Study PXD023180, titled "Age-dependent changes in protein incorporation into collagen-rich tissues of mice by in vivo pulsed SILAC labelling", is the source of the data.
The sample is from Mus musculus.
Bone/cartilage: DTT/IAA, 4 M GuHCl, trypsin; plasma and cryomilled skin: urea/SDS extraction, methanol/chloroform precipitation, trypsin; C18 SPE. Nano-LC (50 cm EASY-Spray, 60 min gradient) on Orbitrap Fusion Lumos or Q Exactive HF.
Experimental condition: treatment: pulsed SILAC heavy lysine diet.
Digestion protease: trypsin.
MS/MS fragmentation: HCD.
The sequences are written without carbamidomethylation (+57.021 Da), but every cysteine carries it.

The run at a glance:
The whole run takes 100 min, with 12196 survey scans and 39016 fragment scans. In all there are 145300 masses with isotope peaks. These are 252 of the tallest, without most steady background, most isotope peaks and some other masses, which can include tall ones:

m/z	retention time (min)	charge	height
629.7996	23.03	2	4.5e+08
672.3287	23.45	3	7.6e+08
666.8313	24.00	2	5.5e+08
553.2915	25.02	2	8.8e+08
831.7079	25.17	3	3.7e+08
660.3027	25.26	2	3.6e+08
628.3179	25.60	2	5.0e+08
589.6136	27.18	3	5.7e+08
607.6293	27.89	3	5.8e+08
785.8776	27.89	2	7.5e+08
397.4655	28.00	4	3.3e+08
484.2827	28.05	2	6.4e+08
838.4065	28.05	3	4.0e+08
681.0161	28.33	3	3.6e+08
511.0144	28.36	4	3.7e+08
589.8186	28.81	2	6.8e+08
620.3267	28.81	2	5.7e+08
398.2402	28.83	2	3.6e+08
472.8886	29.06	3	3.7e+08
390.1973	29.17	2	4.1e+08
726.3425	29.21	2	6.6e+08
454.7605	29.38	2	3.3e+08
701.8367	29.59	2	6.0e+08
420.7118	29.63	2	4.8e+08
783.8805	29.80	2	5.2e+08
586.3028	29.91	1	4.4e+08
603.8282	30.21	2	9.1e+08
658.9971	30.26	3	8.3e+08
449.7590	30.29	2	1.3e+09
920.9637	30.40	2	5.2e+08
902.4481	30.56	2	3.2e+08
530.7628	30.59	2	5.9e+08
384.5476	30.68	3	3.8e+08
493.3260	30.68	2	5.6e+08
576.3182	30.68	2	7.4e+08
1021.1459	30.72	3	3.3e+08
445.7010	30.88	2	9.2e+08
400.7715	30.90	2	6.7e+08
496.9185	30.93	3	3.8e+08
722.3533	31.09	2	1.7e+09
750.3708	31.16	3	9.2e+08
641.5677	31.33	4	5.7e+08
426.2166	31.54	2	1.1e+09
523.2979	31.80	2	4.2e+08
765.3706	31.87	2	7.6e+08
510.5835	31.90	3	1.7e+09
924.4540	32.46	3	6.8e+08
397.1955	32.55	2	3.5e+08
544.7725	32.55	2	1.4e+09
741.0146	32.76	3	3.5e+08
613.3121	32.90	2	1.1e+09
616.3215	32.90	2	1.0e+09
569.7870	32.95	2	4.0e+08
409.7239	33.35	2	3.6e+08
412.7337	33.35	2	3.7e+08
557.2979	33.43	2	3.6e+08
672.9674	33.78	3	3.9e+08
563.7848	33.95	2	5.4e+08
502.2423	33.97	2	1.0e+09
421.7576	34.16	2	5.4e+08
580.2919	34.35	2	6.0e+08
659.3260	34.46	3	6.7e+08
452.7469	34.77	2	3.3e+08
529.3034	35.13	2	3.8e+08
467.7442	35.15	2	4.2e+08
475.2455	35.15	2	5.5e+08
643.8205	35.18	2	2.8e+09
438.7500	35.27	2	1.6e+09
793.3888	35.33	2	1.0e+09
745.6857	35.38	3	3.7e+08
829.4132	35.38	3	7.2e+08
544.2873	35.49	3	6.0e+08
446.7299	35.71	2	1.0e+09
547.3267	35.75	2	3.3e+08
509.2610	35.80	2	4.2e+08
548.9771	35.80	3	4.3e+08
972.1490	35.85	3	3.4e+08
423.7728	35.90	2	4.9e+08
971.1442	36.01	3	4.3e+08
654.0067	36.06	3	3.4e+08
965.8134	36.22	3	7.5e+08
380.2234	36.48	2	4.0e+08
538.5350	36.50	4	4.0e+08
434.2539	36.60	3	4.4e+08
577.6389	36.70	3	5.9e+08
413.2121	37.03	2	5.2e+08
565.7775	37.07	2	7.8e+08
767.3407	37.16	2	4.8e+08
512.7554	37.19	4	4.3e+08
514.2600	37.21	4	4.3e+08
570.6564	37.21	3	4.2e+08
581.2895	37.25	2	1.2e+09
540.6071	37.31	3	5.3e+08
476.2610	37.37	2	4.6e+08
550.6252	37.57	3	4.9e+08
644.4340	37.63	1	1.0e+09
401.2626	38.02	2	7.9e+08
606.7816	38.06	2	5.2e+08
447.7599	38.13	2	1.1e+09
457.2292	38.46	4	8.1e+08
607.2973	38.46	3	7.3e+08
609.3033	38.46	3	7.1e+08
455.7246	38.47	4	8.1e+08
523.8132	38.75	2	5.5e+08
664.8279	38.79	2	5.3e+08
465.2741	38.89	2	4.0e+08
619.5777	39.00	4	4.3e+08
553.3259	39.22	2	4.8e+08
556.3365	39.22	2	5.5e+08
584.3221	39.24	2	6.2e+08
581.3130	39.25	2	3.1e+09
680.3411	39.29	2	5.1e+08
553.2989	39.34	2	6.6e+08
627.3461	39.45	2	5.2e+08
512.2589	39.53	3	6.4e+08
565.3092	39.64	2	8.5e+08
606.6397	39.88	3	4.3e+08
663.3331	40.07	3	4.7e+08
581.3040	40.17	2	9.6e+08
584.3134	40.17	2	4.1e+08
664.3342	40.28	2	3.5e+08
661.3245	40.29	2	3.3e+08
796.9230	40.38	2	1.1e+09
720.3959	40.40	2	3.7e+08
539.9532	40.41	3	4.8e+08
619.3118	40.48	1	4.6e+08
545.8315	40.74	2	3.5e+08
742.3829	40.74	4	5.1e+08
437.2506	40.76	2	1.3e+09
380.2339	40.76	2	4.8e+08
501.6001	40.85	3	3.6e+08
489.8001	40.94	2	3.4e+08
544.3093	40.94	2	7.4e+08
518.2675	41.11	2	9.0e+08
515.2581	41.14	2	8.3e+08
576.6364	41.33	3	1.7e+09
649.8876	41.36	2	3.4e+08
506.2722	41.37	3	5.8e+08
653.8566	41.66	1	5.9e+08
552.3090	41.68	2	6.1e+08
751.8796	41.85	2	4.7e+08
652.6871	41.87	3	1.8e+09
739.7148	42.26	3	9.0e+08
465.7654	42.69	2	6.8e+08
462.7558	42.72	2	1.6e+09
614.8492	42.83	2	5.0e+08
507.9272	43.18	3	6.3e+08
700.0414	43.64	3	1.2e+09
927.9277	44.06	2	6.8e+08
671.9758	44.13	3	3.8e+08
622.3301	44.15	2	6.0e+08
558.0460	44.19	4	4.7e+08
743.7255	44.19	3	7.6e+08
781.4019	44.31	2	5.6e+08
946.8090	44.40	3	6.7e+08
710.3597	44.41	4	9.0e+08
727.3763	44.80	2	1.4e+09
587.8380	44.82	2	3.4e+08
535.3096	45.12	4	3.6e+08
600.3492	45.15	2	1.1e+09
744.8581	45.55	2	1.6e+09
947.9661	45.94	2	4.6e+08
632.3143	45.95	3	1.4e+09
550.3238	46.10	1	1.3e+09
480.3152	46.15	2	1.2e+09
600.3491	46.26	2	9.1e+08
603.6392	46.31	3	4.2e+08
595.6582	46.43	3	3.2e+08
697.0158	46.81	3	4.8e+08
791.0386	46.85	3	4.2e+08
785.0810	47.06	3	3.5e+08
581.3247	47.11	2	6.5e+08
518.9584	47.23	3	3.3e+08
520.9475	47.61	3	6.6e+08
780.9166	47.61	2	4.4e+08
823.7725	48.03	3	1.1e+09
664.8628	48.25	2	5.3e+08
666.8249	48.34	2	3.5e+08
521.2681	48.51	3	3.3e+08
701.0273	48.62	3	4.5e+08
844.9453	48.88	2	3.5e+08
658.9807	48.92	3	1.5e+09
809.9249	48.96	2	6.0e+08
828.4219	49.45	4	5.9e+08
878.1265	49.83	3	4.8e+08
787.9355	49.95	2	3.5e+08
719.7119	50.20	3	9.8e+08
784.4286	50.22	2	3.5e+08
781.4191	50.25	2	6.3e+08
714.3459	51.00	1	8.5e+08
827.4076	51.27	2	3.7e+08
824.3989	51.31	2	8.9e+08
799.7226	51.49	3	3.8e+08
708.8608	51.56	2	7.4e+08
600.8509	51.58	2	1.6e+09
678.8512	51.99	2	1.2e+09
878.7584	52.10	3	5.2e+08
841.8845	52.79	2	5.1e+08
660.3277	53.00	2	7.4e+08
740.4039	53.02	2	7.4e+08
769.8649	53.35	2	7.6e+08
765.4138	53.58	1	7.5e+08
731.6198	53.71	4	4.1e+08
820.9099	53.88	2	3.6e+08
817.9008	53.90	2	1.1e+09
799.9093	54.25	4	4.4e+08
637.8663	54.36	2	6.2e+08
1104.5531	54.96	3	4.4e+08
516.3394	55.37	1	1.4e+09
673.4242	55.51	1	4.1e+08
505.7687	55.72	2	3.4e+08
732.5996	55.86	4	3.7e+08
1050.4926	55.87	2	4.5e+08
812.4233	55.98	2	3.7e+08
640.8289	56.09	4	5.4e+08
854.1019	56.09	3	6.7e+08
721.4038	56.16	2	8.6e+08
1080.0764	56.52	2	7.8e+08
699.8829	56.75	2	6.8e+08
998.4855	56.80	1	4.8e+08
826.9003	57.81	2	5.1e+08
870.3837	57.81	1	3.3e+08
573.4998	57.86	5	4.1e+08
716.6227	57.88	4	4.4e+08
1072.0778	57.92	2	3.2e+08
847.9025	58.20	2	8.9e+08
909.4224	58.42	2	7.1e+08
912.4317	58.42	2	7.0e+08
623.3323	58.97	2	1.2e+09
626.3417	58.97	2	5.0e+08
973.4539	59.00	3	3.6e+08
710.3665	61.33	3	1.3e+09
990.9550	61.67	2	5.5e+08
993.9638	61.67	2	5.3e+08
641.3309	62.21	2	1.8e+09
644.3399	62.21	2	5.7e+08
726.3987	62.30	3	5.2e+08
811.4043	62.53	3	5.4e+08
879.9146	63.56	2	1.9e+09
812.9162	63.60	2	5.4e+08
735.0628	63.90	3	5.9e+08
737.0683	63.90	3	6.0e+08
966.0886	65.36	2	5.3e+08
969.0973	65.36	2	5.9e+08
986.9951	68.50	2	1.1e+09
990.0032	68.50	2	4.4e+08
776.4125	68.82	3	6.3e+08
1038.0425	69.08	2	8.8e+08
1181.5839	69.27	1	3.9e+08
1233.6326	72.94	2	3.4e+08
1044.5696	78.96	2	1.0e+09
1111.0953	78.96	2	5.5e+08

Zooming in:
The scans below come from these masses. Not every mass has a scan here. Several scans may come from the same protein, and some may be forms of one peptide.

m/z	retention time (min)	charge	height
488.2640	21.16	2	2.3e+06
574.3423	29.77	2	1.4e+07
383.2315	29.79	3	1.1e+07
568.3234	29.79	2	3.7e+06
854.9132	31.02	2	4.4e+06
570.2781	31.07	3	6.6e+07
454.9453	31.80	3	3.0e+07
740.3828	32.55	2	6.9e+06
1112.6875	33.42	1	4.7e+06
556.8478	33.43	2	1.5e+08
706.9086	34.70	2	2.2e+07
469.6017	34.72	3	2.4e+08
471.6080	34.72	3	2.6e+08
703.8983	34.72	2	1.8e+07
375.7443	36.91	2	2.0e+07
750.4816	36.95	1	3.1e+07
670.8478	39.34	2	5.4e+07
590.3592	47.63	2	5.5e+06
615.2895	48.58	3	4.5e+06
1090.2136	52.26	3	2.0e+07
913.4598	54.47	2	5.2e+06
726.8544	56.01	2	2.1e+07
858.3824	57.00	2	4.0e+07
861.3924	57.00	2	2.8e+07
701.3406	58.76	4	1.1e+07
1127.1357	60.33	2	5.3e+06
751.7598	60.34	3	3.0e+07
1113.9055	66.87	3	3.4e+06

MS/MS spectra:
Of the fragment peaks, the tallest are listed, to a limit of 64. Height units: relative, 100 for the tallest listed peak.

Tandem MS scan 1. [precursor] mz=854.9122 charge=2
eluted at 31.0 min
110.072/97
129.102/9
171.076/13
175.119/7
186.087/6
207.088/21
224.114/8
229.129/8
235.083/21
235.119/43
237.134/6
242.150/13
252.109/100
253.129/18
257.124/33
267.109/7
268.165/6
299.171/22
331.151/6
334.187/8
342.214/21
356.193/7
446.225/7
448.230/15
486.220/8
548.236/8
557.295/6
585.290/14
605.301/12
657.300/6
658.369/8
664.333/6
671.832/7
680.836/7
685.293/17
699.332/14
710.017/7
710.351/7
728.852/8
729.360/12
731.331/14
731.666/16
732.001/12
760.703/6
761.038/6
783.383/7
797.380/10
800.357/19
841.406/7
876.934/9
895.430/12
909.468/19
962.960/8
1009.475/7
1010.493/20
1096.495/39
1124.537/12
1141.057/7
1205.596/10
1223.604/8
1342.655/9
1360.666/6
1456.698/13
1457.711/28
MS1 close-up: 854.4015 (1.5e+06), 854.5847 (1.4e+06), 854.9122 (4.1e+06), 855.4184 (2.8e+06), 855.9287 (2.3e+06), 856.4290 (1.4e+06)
Fragment assignments:
253.129: y2 +HP
800.357: y7
1010.493: y9 +PL
1124.537: y10 +N
1223.604: y11 +V
1360.666: y12 +H
680.836: y12++
1457.711: y13 +P
729.360: y13++
252.109: b2 +HN
486.220: b4 +PH
585.290: b5 +V
699.332: b6 +N
909.468: b8 +PL
664.333: b12++
1456.698: b13 +E
728.852: b13++
797.380: b14++ +H
235.119: y2-H2O
685.293: y6-H2O
895.430: y8-H2O
1205.596: y11-H2O
1342.655: y12-H2O
671.832: y12-H2O++
235.083: b2-NH3
331.151: b3-H2O
224.114: a2
557.295: a5
237.134: internal-HV
267.109: internal-EH
334.187: internal-PHV
448.230: internal-NPHV
548.236: internal-PTGYE
658.369: internal-PHVNPL
110.072: immonium H
Rank 1: HNPHVNPLPTGYEHP (confidence 0.99)
From: Cytochrome c oxidase subunit 6A2, mitochondrial (Cox6a2, P43023)

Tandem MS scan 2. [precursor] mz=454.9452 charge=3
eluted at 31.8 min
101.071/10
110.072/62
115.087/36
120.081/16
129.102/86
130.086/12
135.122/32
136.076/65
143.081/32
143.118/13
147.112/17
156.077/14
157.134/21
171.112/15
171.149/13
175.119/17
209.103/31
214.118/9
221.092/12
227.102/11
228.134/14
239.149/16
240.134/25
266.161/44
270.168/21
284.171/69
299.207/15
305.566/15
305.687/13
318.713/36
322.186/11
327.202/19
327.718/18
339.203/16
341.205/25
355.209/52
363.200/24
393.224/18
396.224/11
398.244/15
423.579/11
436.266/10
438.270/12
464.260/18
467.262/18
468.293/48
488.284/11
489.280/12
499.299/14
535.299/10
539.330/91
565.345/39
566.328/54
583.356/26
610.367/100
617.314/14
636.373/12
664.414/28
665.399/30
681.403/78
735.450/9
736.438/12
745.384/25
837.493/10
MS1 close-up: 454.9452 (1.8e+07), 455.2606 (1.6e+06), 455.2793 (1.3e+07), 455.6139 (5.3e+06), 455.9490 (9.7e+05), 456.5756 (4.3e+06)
Fragment assignments:
147.112: y1 +K
284.171: y2 +H
355.209: y3 +A
468.293: y4 +L
539.330: y5 +A
270.168: y5++
610.367: y6 +A
305.687: y6++
681.403: y7 +A
341.205: y7++
837.493: y9 +GV
583.356: b6
129.102: y1-H2O
130.086: y1-NH3
266.161: y2-H2O
239.149: b2-H2O
240.134: b2-NH3
120.081: b2-H2O++
339.203: b3-NH3
438.270: b4-NH3
565.345: b6-H2O
566.328: b6-NH3
664.414: b7-H2O
665.399: b7-NH3
735.450: b8-H2O
736.438: b8-NH3
101.071: a1
115.087: internal-AA-CO
143.081: internal-AA
143.118: internal-VA-CO
171.112: internal-VA
209.103: internal-AH
214.118: internal-AAA
228.134: internal-VAG
322.186: internal-LAH
327.202: internal-VVAG
393.224: internal-ALAH
110.072: immonium H
Rank 1: QKVVAGVAAALAHK (confidence 0.99)
From: Beta-globin (Hbb-bs, A8DUK4)

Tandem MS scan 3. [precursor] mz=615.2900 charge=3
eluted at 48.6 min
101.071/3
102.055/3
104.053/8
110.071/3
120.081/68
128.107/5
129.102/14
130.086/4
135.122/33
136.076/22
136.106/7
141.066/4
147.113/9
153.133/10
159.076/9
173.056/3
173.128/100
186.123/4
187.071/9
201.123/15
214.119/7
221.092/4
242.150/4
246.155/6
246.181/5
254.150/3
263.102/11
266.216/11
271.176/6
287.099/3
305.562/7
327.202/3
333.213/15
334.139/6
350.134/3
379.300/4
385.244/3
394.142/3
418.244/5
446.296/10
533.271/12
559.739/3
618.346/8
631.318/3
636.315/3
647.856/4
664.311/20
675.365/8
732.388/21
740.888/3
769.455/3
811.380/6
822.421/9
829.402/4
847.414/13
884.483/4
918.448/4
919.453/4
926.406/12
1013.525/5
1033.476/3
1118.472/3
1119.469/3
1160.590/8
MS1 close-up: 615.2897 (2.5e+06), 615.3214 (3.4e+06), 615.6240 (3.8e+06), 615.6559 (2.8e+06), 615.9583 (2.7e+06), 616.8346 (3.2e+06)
Fragment assignments:
147.113: y1 +K
246.181: y2 +V
333.213: y3 +S
446.296: y4 +I
618.346: y6 +GD
675.365: y7 +G
732.388: y8 +G
847.414: y9 +D
918.448: y10 +A
1033.476: y11 +D
271.176: b3 +KAA
418.244: b4 +F
533.271: b5 +D
664.311: b6 +M
811.380: b7 +F
926.406: b8 +D
129.102: y1-H2O
130.086: y1-NH3
829.402: y9-H2O
254.150: b3-NH3
636.315: a6
287.099: internal-DGGG
334.139: internal-AFD
394.142: internal-FDM
104.053: immonium M
120.081: immonium F
919.453: y10 13C
Rank 1: KAAFDMFDADGGGDISVK (confidence 0.99)
From: Troponin C, skeletal muscle (Tnnc2, P20801)

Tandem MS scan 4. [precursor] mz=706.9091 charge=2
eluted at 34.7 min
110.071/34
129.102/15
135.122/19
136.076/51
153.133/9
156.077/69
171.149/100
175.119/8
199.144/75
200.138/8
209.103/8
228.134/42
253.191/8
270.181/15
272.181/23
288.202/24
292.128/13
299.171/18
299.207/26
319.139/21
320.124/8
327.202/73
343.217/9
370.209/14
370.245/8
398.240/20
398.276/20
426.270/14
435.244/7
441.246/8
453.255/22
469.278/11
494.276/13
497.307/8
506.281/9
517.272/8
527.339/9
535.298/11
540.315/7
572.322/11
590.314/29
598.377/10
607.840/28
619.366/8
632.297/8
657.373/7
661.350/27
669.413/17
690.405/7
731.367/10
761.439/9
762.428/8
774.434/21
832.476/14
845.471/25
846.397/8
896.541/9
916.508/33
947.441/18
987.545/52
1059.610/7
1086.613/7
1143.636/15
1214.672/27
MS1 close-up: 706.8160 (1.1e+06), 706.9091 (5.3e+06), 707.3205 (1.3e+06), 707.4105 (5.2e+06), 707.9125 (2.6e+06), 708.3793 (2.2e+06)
Fragment assignments:
156.077: y1 +H
319.139: y2 +Y
453.255: y3 +K[+6.0201]
590.314: y4 +H
661.350: y5 +A
774.434: y6 +L
845.471: y7 +A
916.508: y8 +A
987.545: y9 +A
494.276: y9++
1086.613: y10 +V
1143.636: y11 +G
572.322: y11++
1214.672: y12 +A
607.840: y12++
657.373: y13++ +V
199.144: b2 +VV
270.181: b3 +A
327.202: b4 +G
426.270: b5 +V
497.307: b6 +A
435.244: y3-H2O
535.298: y10-NH3++
171.149: a2
299.207: a4
398.276: a5
209.103: internal-AH
228.134: internal-VAG
272.181: internal-HK[+6.0201]
299.171: internal-AGVA
343.217: internal-AHK[+6.0201]
506.281: internal-AHK[+6.0201]Y
110.071: immonium H
136.076: immonium Y
Rank 1: VVAGVAAALAHK[+6.0201]YH (confidence 0.99)
From: Beta-globin (Hbb-bs, A8DUK4)

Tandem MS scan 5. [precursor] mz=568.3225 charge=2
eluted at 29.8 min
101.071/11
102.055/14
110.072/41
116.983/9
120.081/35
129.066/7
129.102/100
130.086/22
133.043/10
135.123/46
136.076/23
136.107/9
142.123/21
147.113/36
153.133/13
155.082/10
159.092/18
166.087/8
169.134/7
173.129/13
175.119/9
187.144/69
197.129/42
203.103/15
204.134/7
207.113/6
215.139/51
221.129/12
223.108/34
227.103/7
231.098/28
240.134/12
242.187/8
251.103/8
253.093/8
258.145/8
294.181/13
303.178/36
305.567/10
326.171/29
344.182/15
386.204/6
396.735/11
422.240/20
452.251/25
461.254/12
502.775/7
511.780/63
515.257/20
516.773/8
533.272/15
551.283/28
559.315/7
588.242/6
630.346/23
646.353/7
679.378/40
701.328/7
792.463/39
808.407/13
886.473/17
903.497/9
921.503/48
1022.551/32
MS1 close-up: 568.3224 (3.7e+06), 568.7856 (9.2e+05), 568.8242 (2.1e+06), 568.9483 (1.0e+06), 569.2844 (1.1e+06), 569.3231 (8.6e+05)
Fragment assignments:
147.113: y1 +K
294.181: y2 +F
422.240: y4 +GA
551.283: y5 +E
679.378: y6 +K
792.463: y7 +I
396.735: y7++
921.503: y8 +E
461.254: y8++
1022.551: y9 +T
511.780: y9++
215.139: b2 +IT
344.182: b3 +E
129.102: y1-H2O
130.086: y1-NH3
533.272: y5-H2O
903.497: y8-H2O
452.251: y8-H2O++
502.775: y9-H2O++
197.129: b2-H2O
326.171: b3-H2O
187.144: a2
559.315: parent-H2O++
101.071: internal-GA-CO
129.066: internal-GA
203.103: internal-TE-CO
231.098: internal-TE
240.134: internal-KE-H2O
242.187: internal-IK
258.145: internal-KE
386.204: internal-KEGA
102.055: immonium E
120.081: immonium F
Rank 1: ITEIKEGAFK (confidence 0.99)
From: Decorin (Dcn, P28654)

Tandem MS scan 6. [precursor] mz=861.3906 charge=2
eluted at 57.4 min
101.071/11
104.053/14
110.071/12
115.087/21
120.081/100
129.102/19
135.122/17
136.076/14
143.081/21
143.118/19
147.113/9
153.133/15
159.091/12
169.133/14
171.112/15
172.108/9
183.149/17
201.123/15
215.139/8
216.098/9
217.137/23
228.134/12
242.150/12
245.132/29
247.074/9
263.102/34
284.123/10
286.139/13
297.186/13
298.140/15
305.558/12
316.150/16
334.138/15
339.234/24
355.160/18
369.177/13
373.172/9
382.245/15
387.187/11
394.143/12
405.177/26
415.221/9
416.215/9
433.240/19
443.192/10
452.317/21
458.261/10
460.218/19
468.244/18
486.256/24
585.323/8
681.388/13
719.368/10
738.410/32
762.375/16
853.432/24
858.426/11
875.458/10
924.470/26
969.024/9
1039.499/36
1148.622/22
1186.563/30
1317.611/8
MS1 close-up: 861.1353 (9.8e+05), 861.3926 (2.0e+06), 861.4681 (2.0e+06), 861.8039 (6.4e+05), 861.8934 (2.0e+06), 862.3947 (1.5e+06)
Fragment assignments:
153.133: y1 +K[+6.0201]
339.234: y3 +SV
452.317: y4 +I
681.388: y7 +GGD
738.410: y8 +G
853.432: y9 +D
924.470: y10 +A
1039.499: y11 +D
1186.563: y12 +F
1317.611: y13 +M
143.081: b2 +AA
405.177: b4 +FD
135.122: y1-H2O
115.087: a2
286.139: internal-GDI
298.140: internal-DIS-H2O
316.150: internal-DIS
334.138: internal-AFD
373.172: internal-GDIS
394.143: internal-FDM
415.221: internal-DISV
104.053: immonium M
120.081: immonium F
Rank 1: AAFDMFDADGGGDISVK[+6.0201] (confidence 0.99)
From: Troponin C, skeletal muscle (Tnnc2, P20801)

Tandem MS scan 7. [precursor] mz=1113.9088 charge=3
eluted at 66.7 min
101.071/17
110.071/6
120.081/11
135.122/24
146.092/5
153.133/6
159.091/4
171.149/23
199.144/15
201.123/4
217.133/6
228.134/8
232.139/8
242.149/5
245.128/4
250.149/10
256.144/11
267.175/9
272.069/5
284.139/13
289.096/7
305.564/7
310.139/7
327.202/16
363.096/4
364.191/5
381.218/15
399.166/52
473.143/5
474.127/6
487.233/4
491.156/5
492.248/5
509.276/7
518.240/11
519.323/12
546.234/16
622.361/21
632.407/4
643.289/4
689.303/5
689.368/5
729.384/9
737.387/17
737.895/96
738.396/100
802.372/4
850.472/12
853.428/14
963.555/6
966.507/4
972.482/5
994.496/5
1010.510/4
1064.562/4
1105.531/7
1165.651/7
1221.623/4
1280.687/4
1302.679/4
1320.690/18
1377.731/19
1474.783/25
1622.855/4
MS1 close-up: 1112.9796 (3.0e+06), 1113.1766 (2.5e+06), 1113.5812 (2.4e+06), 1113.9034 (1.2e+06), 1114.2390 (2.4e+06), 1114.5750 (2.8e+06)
Fragment assignments:
153.133: y1 +K[+6.0201]
267.175: y2 +N
381.218: y3 +N
509.276: y4 +Q
622.361: y5 +L
737.387: y6 +D
850.472: y7 +L
963.555: y8 +L
1165.651: y10 +TT
1280.687: y11 +D
1377.731: y12 +P
689.368: y12++
1474.783: y13 +P
737.895: y13++
1010.510: y17++
199.144: b2 +VV
327.202: b3 +Q
487.233: b4 +C
802.372: b7 +SDL
972.482: b9 +GL
1221.623: b11 +DK[+6.0201]
1320.690: b12 +V
135.122: y1-H2O
250.149: y2-NH3
364.191: y3-NH3
492.248: y4-NH3
729.384: y13-NH3++
1302.679: b12-H2O
171.149: a2
217.133: internal-FP-CO
228.134: internal-VQ
242.149: internal-LQ
245.128: internal-FP
256.144: internal-PW-CO
284.139: internal-PW
289.096: internal-QC
310.139: internal-PPD
363.096: internal-CSD
399.166: internal-PWD
491.156: internal-QCSD
546.234: internal-PWDF
643.289: internal-PWDFP
101.071: immonium Q
120.081: immonium F
159.091: immonium W
738.396: y13++ 13C
Rank 1: VVQCSDLGLDK[+6.0201]VPWDFPPDTTLLDLQNNK[+6.0201] (confidence 0.99)
From: Decorin (Dcn, P28654)

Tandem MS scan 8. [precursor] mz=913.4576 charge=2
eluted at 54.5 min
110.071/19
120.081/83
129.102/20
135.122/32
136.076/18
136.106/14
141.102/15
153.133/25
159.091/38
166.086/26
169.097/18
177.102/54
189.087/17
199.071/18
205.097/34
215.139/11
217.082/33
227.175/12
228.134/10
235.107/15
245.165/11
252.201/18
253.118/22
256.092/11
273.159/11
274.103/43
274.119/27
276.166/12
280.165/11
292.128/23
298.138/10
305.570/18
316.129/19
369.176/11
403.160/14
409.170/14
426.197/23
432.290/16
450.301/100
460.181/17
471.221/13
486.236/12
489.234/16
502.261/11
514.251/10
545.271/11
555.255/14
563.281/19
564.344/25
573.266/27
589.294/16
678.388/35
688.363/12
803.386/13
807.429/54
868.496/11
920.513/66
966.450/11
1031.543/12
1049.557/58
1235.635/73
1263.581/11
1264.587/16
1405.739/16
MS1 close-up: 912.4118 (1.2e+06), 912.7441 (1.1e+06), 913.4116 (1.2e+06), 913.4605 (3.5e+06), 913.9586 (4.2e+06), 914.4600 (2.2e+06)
Fragment assignments:
153.133: y1 +K[+6.0201]
252.201: y2 +V
450.301: y4 +PT
564.344: y5 +N
678.388: y6 +N
807.429: y7 +E
920.513: y8 +I
1049.557: y9 +E
1235.635: y10 +W
1405.739: y12 +GL
205.097: b2 +GF
292.128: b3 +S
135.122: y1-H2O
136.106: y1-NH3
432.290: y4-H2O
1031.543: y9-H2O
274.119: b3-H2O
403.160: b4-H2O
460.181: b5-H2O
573.266: b6-H2O
177.102: a2
189.087: internal-SE-CO
199.071: internal-SE-H2O
217.082: internal-SE
235.107: internal-FS
256.092: internal-SEG-H2O
274.103: internal-SEG
316.129: internal-WE
471.221: internal-IENN
486.236: internal-EGLW
120.081: immonium F
159.091: immonium W
Rank 1: GFSEGLWEIENNPTVK[+6.0201] (confidence 0.99)
From: Hepatoma-derived growth factor (Hdgf, P51859)

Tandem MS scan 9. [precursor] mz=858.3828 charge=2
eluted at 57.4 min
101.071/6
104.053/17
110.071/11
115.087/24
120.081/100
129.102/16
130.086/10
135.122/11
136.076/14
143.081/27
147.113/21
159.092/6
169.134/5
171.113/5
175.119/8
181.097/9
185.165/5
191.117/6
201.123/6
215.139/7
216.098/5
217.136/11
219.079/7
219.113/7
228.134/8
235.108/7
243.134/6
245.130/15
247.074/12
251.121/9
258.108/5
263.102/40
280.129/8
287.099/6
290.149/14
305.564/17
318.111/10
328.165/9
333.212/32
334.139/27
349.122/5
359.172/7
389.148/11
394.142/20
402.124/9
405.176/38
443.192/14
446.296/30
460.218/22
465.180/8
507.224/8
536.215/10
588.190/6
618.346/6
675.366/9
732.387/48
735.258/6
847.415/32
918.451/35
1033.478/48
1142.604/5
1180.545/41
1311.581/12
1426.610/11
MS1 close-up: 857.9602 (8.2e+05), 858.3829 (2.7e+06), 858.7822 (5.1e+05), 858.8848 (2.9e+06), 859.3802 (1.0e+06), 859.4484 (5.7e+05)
Against scan 6, this peptide measures about 6.02 Da lighter. Shared peaks include scan 6's b2 and b4. Moved by the same mass: that scan's y1 to 147.113, y3 to 333.212, y4 to 446.296, y7 to 675.366, y8 to 732.387.
Fragment assignments:
147.113: y1 +K
333.212: y3 +SV
446.296: y4 +I
618.346: y6 +GD
675.366: y7 +G
732.387: y8 +G
847.415: y9 +D
918.451: y10 +A
1033.478: y11 +D
1180.545: y12 +F
1311.581: y13 +M
1426.610: y14 +D
143.081: b2 +AA
290.149: b3 +F
405.176: b4 +D
536.215: b5 +M
129.102: y1-H2O
130.086: y1-NH3
115.087: a2
191.117: internal-AF-CO
201.123: internal-IS
219.079: internal-DM-CO
219.113: internal-AF
235.108: internal-FD-CO
247.074: internal-DM
263.102: internal-FD
287.099: internal-DGGG
334.139: internal-AFD
394.142: internal-FDM
465.180: internal-AFDM
104.053: immonium M
120.081: immonium F
Rank 1: AAFDMFDADGGGDISVK (confidence 0.99)
From: Troponin C, skeletal muscle (Tnnc2, P20801)

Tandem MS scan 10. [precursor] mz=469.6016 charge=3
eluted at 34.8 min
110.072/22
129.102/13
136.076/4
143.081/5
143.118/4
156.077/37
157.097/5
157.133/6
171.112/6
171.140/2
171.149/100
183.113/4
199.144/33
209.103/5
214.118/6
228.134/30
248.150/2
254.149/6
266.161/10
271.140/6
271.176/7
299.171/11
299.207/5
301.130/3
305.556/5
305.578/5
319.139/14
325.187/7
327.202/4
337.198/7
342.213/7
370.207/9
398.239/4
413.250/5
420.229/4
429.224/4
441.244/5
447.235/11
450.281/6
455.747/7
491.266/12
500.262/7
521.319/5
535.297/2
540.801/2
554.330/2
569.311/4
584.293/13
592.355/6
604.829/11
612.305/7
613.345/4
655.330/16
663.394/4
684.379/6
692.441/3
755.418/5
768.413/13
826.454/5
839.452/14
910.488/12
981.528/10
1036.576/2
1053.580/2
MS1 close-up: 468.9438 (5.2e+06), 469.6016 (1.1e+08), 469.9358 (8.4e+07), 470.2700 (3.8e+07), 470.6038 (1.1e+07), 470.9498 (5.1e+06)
Compared with scan 4, this peptide measures about 6.02 Da lighter. Recurring here: scan 4's b2, b4, y1 and y2. Moved by the same mass: scan 4's y3 to 447.235, y4 to 584.293, y5 to 655.330, y6 to 768.413, y7 to 839.452.
Fragment assignments:
156.077: y1 +H
319.139: y2 +Y
447.235: y3 +K
584.293: y4 +H
655.330: y5 +A
768.413: y6 +L
839.452: y7 +A
420.229: y7++
910.488: y8 +A
455.747: y8++
981.528: y9 +A
491.266: y9++
540.801: y10++ +V
569.311: y11++ +G
604.829: y12++ +A
199.144: b2 +VV
327.202: b4 +AG
301.130: y2-H2O
429.224: y3-H2O
171.149: a2
299.207: a4
129.102: internal-GV-CO
143.081: internal-AA
143.118: internal-VA-CO
157.097: internal-GV
171.112: internal-VA
209.103: internal-AH
214.118: internal-AAA
228.134: internal-VAG
266.161: internal-HK
299.171: internal-AGVA
337.198: internal-AHK
450.281: internal-LAHK
500.262: internal-AHKY
110.072: immonium H
136.076: immonium Y
Rank 1: VVAGVAAALAHKYH (confidence 0.99)
From: Beta-globin (Hbb-bs, A8DUK4)

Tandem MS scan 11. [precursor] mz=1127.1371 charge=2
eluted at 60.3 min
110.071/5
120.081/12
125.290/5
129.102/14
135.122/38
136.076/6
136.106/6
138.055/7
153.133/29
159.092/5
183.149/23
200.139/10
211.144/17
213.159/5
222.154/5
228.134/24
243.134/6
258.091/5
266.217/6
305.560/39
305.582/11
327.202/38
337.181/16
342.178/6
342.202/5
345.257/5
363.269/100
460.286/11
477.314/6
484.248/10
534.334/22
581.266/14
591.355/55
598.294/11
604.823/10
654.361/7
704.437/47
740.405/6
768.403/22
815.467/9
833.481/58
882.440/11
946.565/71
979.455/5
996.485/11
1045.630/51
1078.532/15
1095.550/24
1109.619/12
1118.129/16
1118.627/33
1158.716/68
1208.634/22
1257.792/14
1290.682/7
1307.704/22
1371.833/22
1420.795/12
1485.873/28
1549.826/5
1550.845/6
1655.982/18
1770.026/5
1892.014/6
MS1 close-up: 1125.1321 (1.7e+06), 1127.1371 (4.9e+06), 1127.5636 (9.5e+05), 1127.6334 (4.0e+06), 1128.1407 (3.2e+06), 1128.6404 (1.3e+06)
Fragment assignments:
153.133: y1 +K[+6.0201]
266.217: y2 +L
363.269: y3 +P
477.314: y4 +N
534.334: y5 +G
591.355: y6 +G
704.437: y7 +L
833.481: y8 +E
946.565: y9 +I
1045.630: y10 +V
1158.716: y11 +L
1257.792: y12 +V
1371.833: y13 +N
1485.873: y14 +N
1655.982: y16 +GL
1770.026: y17 +N
222.154: b2 +K[+6.0201]S
337.181: b3 +D
484.248: b4 +F
598.294: b5 +N
768.403: b7 +GL
882.440: b8 +N
996.485: b9 +N
1095.550: b10 +V
1208.634: b11 +L
604.823: b11++
1307.704: b12 +V
654.361: b12++
1420.795: b13 +I
1549.826: b14 +E
135.122: y1-H2O
136.106: y1-NH3
345.257: y3-H2O
460.286: y4-NH3
815.467: y8-H2O
581.266: b5-NH3
979.455: b9-NH3
1078.532: b10-NH3
1290.682: b12-NH3
740.405: a7
1118.129: parent-H2O++
1118.627: parent-NH3++
183.149: internal-PL-CO
200.139: internal-LN-CO
211.144: internal-PL
213.159: internal-VL
228.134: internal-LN
243.134: internal-IE
327.202: internal-NVL
342.178: internal-LNN
342.202: internal-VIE
120.081: immonium F
Rank 1: K[+6.0201]SDFNGLNNVLVIELGGNPLK[+6.0201] (confidence 0.99)
From: Decorin (Dcn, P28654)

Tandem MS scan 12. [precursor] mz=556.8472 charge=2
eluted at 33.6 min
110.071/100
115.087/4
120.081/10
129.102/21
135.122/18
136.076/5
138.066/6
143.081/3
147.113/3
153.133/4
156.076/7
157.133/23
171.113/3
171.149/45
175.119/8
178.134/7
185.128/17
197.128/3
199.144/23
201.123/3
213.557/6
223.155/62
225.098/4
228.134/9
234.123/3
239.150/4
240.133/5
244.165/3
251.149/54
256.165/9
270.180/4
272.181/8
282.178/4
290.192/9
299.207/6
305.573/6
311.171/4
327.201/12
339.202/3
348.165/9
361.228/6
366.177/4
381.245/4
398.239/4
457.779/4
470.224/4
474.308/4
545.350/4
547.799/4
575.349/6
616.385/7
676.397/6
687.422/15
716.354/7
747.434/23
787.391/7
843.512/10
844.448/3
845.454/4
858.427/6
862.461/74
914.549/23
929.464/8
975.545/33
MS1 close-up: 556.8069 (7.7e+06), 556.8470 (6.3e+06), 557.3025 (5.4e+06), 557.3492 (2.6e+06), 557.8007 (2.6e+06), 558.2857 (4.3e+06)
Relative to scan 4, the neutral mass is about 300.12 Da lighter. Shared peaks include that scan's b2, b3 and b4. Moved by the same mass: that scan's y3 to 153.133 (y1 here), y4 to 290.192 (y2 here), y5 to 361.228 (y3 here), y6 to 474.308 (y4 here), y7 to 545.350 (y5 here).
Fragment assignments:
153.133: y1 +K[+6.0201]
290.192: y2 +H
361.228: y3 +A
474.308: y4 +L
545.350: y5 +A
616.385: y6 +A
687.422: y7 +A
843.512: y9 +GV
914.549: y10 +A
457.779: y10++
199.144: b2 +VV
270.180: b3 +A
327.201: b4 +G
135.122: y1-H2O
272.181: y2-H2O
171.149: a2
299.207: a4
228.134: internal-VAG
256.165: internal-AAL
110.071: immonium H
Rank 1: VVAGVAAALAHK[+6.0201] (confidence 0.99)
From: Beta-globin (Hbb-bs, A8DUK4)

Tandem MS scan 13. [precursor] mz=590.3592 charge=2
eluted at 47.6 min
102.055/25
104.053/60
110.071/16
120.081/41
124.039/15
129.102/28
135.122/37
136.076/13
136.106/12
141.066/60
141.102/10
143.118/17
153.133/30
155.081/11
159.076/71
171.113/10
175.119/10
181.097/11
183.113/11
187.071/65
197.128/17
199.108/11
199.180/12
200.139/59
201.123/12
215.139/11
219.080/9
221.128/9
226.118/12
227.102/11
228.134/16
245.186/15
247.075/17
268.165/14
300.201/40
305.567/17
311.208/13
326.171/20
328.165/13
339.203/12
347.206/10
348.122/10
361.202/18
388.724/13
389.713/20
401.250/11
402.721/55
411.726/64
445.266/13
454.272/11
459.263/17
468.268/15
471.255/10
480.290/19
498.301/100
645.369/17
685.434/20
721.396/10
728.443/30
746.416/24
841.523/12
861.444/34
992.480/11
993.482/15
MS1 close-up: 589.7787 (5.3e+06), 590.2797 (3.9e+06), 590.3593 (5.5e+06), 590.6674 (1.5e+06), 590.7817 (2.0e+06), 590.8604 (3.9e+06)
Fragment assignments:
245.186: y2 +IL
228.134: b2 +NL
471.255: b4 +KD
721.396: b6 +LH
361.202: b6++
411.726: b7++ +T
468.268: b8++ +L
339.203: b3-NH3
402.721: b7-H2O++
459.263: b8-H2O++
200.139: a2
110.071: immonium H
Rank 1: NLKDLHTLIL (confidence 0.95)
From: Decorin (Dcn, P28654)

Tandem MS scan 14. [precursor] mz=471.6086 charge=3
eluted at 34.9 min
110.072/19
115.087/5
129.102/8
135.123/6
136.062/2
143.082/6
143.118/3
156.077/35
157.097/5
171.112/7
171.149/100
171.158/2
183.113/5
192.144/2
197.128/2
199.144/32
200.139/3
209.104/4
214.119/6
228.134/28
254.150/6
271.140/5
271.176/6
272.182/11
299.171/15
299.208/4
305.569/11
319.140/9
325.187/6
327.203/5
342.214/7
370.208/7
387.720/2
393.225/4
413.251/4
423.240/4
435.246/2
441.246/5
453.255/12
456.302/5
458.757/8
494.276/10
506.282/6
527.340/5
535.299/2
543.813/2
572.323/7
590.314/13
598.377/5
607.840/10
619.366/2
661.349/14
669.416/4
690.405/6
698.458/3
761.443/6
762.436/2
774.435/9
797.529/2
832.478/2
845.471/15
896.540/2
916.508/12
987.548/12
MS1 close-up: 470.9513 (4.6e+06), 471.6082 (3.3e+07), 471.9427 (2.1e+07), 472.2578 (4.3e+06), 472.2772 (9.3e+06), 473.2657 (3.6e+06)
Same neutral mass as scan 4, in a different charge state and at about the same time. Shared peaks include scan 4's y5, y6, y7, y8, y9, y9++, y11++ and y12++.
Fragment assignments:
156.077: y1 +H
319.140: y2 +Y
453.255: y3 +K[+6.0201]
590.314: y4 +H
661.349: y5 +A
774.435: y6 +L
387.720: y6++
845.471: y7 +A
423.240: y7++
916.508: y8 +A
458.757: y8++
987.548: y9 +A
494.276: y9++
543.813: y10++ +V
572.323: y11++ +G
607.840: y12++ +A
199.144: b2 +VV
327.203: b4 +AG
435.246: y3-H2O
535.299: y10-NH3++
171.149: a2
299.208: a4
115.087: internal-AA-CO
129.102: internal-GV-CO
143.082: internal-AA
143.118: internal-VA-CO
157.097: internal-GV
171.112: internal-VA
209.104: internal-AH
214.119: internal-AAA
228.134: internal-VAG
272.182: internal-HK[+6.0201]
299.171: internal-AGVA
393.225: internal-ALAH
456.302: internal-LAHK[+6.0201]
506.282: internal-AHK[+6.0201]Y
110.072: immonium H
Rank 1: VVAGVAAALAHK[+6.0201]YH (confidence 0.99)
From: Beta-globin (Hbb-bs, A8DUK4)

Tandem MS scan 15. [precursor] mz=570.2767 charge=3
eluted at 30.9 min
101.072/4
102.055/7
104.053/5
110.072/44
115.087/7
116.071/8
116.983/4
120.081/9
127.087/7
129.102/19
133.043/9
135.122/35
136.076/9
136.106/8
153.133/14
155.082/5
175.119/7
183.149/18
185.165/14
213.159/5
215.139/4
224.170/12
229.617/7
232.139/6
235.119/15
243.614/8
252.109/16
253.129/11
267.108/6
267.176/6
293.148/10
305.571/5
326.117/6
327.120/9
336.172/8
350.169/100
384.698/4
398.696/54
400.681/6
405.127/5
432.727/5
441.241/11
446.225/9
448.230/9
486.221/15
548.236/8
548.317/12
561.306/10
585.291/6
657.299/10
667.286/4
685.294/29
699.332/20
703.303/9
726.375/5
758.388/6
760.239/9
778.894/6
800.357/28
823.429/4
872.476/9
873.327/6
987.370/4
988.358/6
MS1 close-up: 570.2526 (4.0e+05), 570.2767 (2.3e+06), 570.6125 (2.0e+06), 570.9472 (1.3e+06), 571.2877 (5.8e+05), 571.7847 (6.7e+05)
The same neutral mass as scan 1, in a different charge state and at about the same time. Shared peaks include scan 1's b2, b4, b5, b6, y2 and y7.
Fragment assignments:
116.071: y1 +P
253.129: y2 +H
703.303: y6
800.357: y7 +P
400.681: y7++
252.109: b2 +HN
486.221: b4 +PH
243.614: b4++
585.291: b5 +V
293.148: b5++
699.332: b6 +N
350.169: b6++
398.696: b7++ +P
235.119: y2-H2O
685.294: y6-H2O
267.108: internal-EH
448.230: internal-NPHV
548.236: internal-PTGYE
102.055: immonium E
110.072: immonium H
136.076: immonium Y
Rank 1: HNPHVNPLPTGYEHP (confidence 0.99)
From: Cytochrome c oxidase subunit 6A2, mitochondrial (Cox6a2, P43023)

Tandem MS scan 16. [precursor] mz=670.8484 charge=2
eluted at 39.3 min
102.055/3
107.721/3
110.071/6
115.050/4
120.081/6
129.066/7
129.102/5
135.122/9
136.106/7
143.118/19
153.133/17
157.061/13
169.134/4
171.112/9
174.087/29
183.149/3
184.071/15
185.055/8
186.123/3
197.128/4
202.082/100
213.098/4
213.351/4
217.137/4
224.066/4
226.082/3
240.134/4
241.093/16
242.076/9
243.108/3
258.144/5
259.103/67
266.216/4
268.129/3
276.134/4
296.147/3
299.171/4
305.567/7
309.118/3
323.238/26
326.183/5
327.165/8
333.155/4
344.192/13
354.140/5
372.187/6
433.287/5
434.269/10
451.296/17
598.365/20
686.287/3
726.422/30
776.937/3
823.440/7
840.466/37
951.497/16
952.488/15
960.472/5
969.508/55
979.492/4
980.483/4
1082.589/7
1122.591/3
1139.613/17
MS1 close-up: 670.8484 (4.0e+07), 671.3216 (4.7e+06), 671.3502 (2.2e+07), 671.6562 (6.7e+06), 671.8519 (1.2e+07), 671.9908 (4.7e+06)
Fragment assignments:
153.133: y1 +K[+6.0201]
266.216: y2 +L
323.238: y3 +G
451.296: y4 +Q
598.365: y5 +F
726.422: y7 +GA
840.466: y8 +N
969.508: y9 +E
1082.589: y10 +I
1139.613: y11 +G
202.082: b2 +NS
259.103: b3 +G
372.187: b4 +I
135.122: y1-H2O
136.106: y1-NH3
433.287: y4-H2O
434.269: y4-NH3
823.440: y8-NH3
951.497: y9-H2O
952.488: y9-NH3
1122.591: y11-NH3
184.071: b2-H2O
185.055: b2-NH3
241.093: b3-H2O
242.076: b3-NH3
174.087: a2
344.192: a4
129.066: internal-GA
143.118: internal-GI-CO
171.112: internal-GI
240.134: internal-SGI-H2O
243.108: internal-NGA
258.144: internal-SGI
276.134: internal-FQ
299.171: internal-QGL
333.155: internal-FQG
102.055: immonium E
120.081: immonium F
Rank 1: NSGIENGAFQGLK[+6.0201] (confidence 0.99)
From: Decorin (Dcn, P28654)

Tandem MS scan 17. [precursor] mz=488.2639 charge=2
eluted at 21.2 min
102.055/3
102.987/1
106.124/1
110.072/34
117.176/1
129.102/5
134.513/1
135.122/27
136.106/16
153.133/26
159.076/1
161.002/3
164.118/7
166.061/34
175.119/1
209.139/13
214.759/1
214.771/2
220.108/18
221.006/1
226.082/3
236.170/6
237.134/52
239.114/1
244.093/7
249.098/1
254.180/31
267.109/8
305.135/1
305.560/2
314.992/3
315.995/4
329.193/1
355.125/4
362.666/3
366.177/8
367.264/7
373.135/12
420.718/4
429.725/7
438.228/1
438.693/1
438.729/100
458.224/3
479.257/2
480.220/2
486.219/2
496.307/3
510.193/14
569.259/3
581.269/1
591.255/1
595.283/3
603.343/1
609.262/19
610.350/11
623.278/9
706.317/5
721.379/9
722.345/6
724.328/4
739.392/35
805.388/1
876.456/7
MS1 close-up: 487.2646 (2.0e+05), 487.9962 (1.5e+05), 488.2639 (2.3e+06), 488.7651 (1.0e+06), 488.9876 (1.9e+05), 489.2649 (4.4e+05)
Fragment assignments:
153.133: y1 +K[+6.0201]
254.180: y2 +T
367.264: y3 +I
496.307: y4 +E
610.350: y5 +N
739.392: y6 +E
876.456: y7 +H
438.729: y7++
237.134: b2 +VH
366.177: b3 +E
480.220: b4 +N
609.262: b5 +E
305.135: b5++
722.345: b6 +I
135.122: y1-H2O
136.106: y1-NH3
236.170: y2-H2O
721.379: y6-H2O
429.725: y7-H2O++
591.255: b5-H2O
805.388: b7-H2O
209.139: a2
581.269: a5
479.257: parent-H2O++
226.082: internal-EN-H2O
239.114: internal-HE-CO
244.093: internal-EN
249.098: internal-HE-H2O
267.109: internal-HE
355.125: internal-ENE-H2O
373.135: internal-ENE
458.224: internal-NEIT
486.219: internal-ENEI
510.193: internal-HENE
102.055: immonium E
110.072: immonium H
Rank 1: VHENEITK[+6.0201] (confidence 0.99)
From: Decorin (Dcn, P28654)

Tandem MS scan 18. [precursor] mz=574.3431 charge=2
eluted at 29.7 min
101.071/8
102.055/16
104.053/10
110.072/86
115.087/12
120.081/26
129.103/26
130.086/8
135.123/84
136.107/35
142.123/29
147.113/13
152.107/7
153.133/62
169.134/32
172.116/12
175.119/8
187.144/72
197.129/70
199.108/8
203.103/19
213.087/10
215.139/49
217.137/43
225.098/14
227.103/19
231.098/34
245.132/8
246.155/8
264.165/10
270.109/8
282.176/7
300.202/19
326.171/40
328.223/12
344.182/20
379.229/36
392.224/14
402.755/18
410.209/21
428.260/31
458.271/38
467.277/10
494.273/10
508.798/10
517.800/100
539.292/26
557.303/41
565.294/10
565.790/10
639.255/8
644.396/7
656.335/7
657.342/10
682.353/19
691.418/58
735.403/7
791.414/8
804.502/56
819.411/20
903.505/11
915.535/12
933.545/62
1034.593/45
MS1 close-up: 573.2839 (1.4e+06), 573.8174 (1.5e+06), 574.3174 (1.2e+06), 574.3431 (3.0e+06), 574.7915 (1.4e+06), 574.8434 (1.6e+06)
Against scan 5, the neutral mass is about 12.04 Da heavier. Recurring here: scan 5's b2 and b3. Moved by the same mass, divided by the ion's charge: that scan's y6 to 691.418, y7 to 804.502, y7++ to 402.755, y8 to 933.545, y8++ to 467.277.
Fragment assignments:
153.133: y1 +K[+6.0201]
300.202: y2 +F
428.260: y4 +GA
557.303: y5 +E
691.418: y6 +K[+6.0201]
804.502: y7 +I
402.755: y7++
933.545: y8 +E
467.277: y8++
1034.593: y9 +T
517.800: y9++
215.139: b2 +IT
344.182: b3 +E
135.123: y1-H2O
136.107: y1-NH3
539.292: y5-H2O
915.535: y8-H2O
458.271: y8-H2O++
508.798: y9-H2O++
197.129: b2-H2O
326.171: b3-H2O
187.144: a2
203.103: internal-TE-CO
213.087: internal-TE-H2O
231.098: internal-TE
246.155: internal-K[+6.0201]E-H2O
264.165: internal-K[+6.0201]E
392.224: internal-K[+6.0201]EGA
102.055: immonium E
120.081: immonium F
Rank 1: ITEIK[+6.0201]EGAFK[+6.0201] (confidence 0.99)
From: Decorin (Dcn, P28654)

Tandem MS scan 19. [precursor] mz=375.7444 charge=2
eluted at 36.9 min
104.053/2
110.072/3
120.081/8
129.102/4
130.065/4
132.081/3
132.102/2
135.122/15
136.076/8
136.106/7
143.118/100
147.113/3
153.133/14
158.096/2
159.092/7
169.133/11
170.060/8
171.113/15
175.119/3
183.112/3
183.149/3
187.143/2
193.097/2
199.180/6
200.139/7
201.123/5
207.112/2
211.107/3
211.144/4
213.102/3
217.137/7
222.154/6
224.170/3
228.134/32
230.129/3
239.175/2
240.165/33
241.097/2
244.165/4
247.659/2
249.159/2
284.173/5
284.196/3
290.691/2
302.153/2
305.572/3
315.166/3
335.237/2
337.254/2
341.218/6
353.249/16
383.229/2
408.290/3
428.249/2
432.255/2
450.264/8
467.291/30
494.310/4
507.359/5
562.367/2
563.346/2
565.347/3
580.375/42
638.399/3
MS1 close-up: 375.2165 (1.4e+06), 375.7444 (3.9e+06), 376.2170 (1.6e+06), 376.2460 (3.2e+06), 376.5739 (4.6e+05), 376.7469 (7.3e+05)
Fragment assignments:
153.133: y1 +K[+6.0201]
240.165: y2 +S
353.249: y3 +L
467.291: y4 +N
580.375: y5 +I
290.691: y5++
171.113: b2 +GL
284.196: b3 +I
135.122: y1-H2O
136.106: y1-NH3
222.154: y2-H2O
335.237: y3-H2O
450.264: y4-NH3
562.367: y5-H2O
563.346: y5-NH3
143.118: a2
183.112: internal-LS-H2O
200.139: internal-IN-CO
201.123: internal-LS
228.134: internal-IN
315.166: internal-NLS
341.218: internal-LIN
428.249: internal-INLS
Rank 1: GLINLSK[+6.0201] (confidence 0.99)
From: Decorin (Dcn, P28654)

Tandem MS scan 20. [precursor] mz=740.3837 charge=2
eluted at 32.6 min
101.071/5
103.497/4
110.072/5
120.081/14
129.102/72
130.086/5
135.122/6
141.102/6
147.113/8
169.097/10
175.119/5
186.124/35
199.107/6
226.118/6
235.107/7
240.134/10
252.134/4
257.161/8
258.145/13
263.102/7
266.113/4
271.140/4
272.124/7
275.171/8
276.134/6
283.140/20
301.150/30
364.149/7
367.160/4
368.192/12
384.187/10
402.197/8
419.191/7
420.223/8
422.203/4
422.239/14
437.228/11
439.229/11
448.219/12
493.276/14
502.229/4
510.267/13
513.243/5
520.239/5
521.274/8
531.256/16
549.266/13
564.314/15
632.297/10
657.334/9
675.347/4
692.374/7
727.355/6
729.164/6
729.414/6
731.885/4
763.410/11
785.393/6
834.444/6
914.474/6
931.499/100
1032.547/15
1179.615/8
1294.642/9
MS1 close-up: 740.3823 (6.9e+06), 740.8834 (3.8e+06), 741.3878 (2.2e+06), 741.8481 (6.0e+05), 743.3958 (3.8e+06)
Fragment assignments:
147.113: y1 +K
275.171: y2 +Q
422.239: y3 +F
493.276: y4 +A
564.314: y5 +A
692.374: y6 +Q
763.410: y7 +A
834.444: y8 +A
931.499: y9 +P
1032.547: y10 +T
1179.615: y11 +F
1294.642: y12 +D
186.124: b2 +GK
301.150: b3 +D
448.219: b4 +F
549.266: b5 +T
129.102: y1-H2O
130.086: y1-NH3
257.161: y2-H2O
258.145: y2-NH3
675.347: y6-NH3
914.474: y9-NH3
169.097: b2-NH3
283.140: b3-H2O
531.256: b5-H2O
420.223: a4
521.274: a5
199.107: internal-TP
235.107: internal-DF-CO
240.134: internal-PAA
263.102: internal-DF
271.140: internal-AAQ
276.134: internal-FQ
364.149: internal-DFT
368.192: internal-PAAQ
439.229: internal-PAAQA
510.267: internal-PAAQAA
101.071: immonium Q
120.081: immonium F
Rank 1: GKDFTPAAQAAFQK (confidence 0.99)
From: Beta-globin (Hbb-bs, A8DUK4) (or a close relative)

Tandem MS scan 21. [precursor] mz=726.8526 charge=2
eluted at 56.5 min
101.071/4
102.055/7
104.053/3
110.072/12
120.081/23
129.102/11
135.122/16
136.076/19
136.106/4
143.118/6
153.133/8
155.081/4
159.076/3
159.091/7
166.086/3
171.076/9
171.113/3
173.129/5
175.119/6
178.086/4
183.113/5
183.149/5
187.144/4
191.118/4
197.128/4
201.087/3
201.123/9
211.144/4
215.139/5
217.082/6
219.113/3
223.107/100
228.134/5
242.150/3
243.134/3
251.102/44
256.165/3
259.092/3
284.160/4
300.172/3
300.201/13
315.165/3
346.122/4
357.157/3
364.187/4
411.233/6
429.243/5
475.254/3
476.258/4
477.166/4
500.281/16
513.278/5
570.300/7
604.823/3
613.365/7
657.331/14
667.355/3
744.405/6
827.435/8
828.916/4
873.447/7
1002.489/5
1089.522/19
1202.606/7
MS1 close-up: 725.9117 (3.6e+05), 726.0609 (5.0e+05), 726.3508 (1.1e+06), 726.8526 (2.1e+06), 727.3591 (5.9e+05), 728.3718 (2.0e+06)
Fragment assignments:
153.133: y1 +K[+6.0201]
300.201: y2 +F
429.243: y3 +E
500.281: y4 +A
613.365: y5 +I
744.405: y6 +M
873.447: y7 +E
1002.489: y8 +E
1089.522: y9 +S
1202.606: y10 +L
251.102: b2 +SY
364.187: b3 +L
135.122: y1-H2O
136.106: y1-NH3
411.233: y3-H2O
223.107: a2
173.129: internal-LS-CO
183.113: internal-LS-H2O
201.087: internal-AE
201.123: internal-LS
217.082: internal-SE
259.092: internal-EE
346.122: internal-SEE
477.166: internal-SEEM
102.055: immonium E
104.053: immonium M
120.081: immonium F
136.076: immonium Y
Rank 1: SYLSEEMIAEFK[+6.0201] (confidence 0.99)
From: Troponin C, skeletal muscle (Tnnc2, P20801)

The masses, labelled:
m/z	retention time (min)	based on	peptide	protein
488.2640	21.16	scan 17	VHENEITK[+6.0201]	Dcn
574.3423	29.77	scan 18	ITEIK[+6.0201]EGAFK[+6.0201]	Dcn
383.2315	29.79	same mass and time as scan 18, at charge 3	ITEIK[+6.0201]EGAFK[+6.0201]	Dcn
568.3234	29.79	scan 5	ITEIKEGAFK	Dcn
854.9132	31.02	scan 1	HNPHVNPLPTGYEHP	Cox6a2
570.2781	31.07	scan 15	HNPHVNPLPTGYEHP	Cox6a2
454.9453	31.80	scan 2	QKVVAGVAAALAHK	Hbb-bs
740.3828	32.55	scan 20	GKDFTPAAQAAFQK	Hbb-bs (or a close relative)
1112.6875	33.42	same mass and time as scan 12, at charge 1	VVAGVAAALAHK[+6.0201]	Hbb-bs
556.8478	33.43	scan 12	VVAGVAAALAHK[+6.0201]	Hbb-bs
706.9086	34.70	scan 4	VVAGVAAALAHK[+6.0201]YH	Hbb-bs
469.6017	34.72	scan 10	VVAGVAAALAHKYH	Hbb-bs
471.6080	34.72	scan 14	VVAGVAAALAHK[+6.0201]YH	Hbb-bs
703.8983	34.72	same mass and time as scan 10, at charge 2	VVAGVAAALAHKYH	Hbb-bs
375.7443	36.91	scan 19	GLINLSK[+6.0201]	Dcn
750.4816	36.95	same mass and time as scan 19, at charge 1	GLINLSK[+6.0201]	Dcn
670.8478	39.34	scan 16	NSGIENGAFQGLK[+6.0201]	Dcn
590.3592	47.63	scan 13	NLKDLHTLIL	Dcn
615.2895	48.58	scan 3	KAAFDMFDADGGGDISVK	Tnnc2
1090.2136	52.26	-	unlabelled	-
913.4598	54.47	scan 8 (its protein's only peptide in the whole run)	GFSEGLWEIENNPTVK[+6.0201]	Hdgf (rests on one peptide)
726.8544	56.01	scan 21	SYLSEEMIAEFK[+6.0201]	Tnnc2
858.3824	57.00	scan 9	AAFDMFDADGGGDISVK	Tnnc2
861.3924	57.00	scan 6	AAFDMFDADGGGDISVK[+6.0201]	Tnnc2
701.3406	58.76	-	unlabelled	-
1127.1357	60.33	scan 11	K[+6.0201]SDFNGLNNVLVIELGGNPLK[+6.0201]	Dcn
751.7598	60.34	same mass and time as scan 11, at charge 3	K[+6.0201]SDFNGLNNVLVIELGGNPLK[+6.0201]	Dcn
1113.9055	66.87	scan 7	VVQCSDLGLDK[+6.0201]VPWDFPPDTTLLDLQNNK[+6.0201]	Dcn

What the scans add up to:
- Scans 2, 4, 10, 12, 14 and 20: 4 peptides of Beta-globin (Hbb-bs, A8DUK4). These scans cover residues 120-147 of its 147 residues. 1 of the peptides could also come from a close relative.
- Scans 3, 6, 9 and 21: 3 peptides of Troponin C, skeletal muscle (Tnnc2, P20801). These scans cover residues 10-38 of its 160 residues.
- Scans 5, 7, 11, 13, 16, 17, 18 and 19: 7 peptides of Decorin (Dcn, P28654). These scans cover residues 59-107, 152-159, 162-195 and 238-244 of its 354 residues.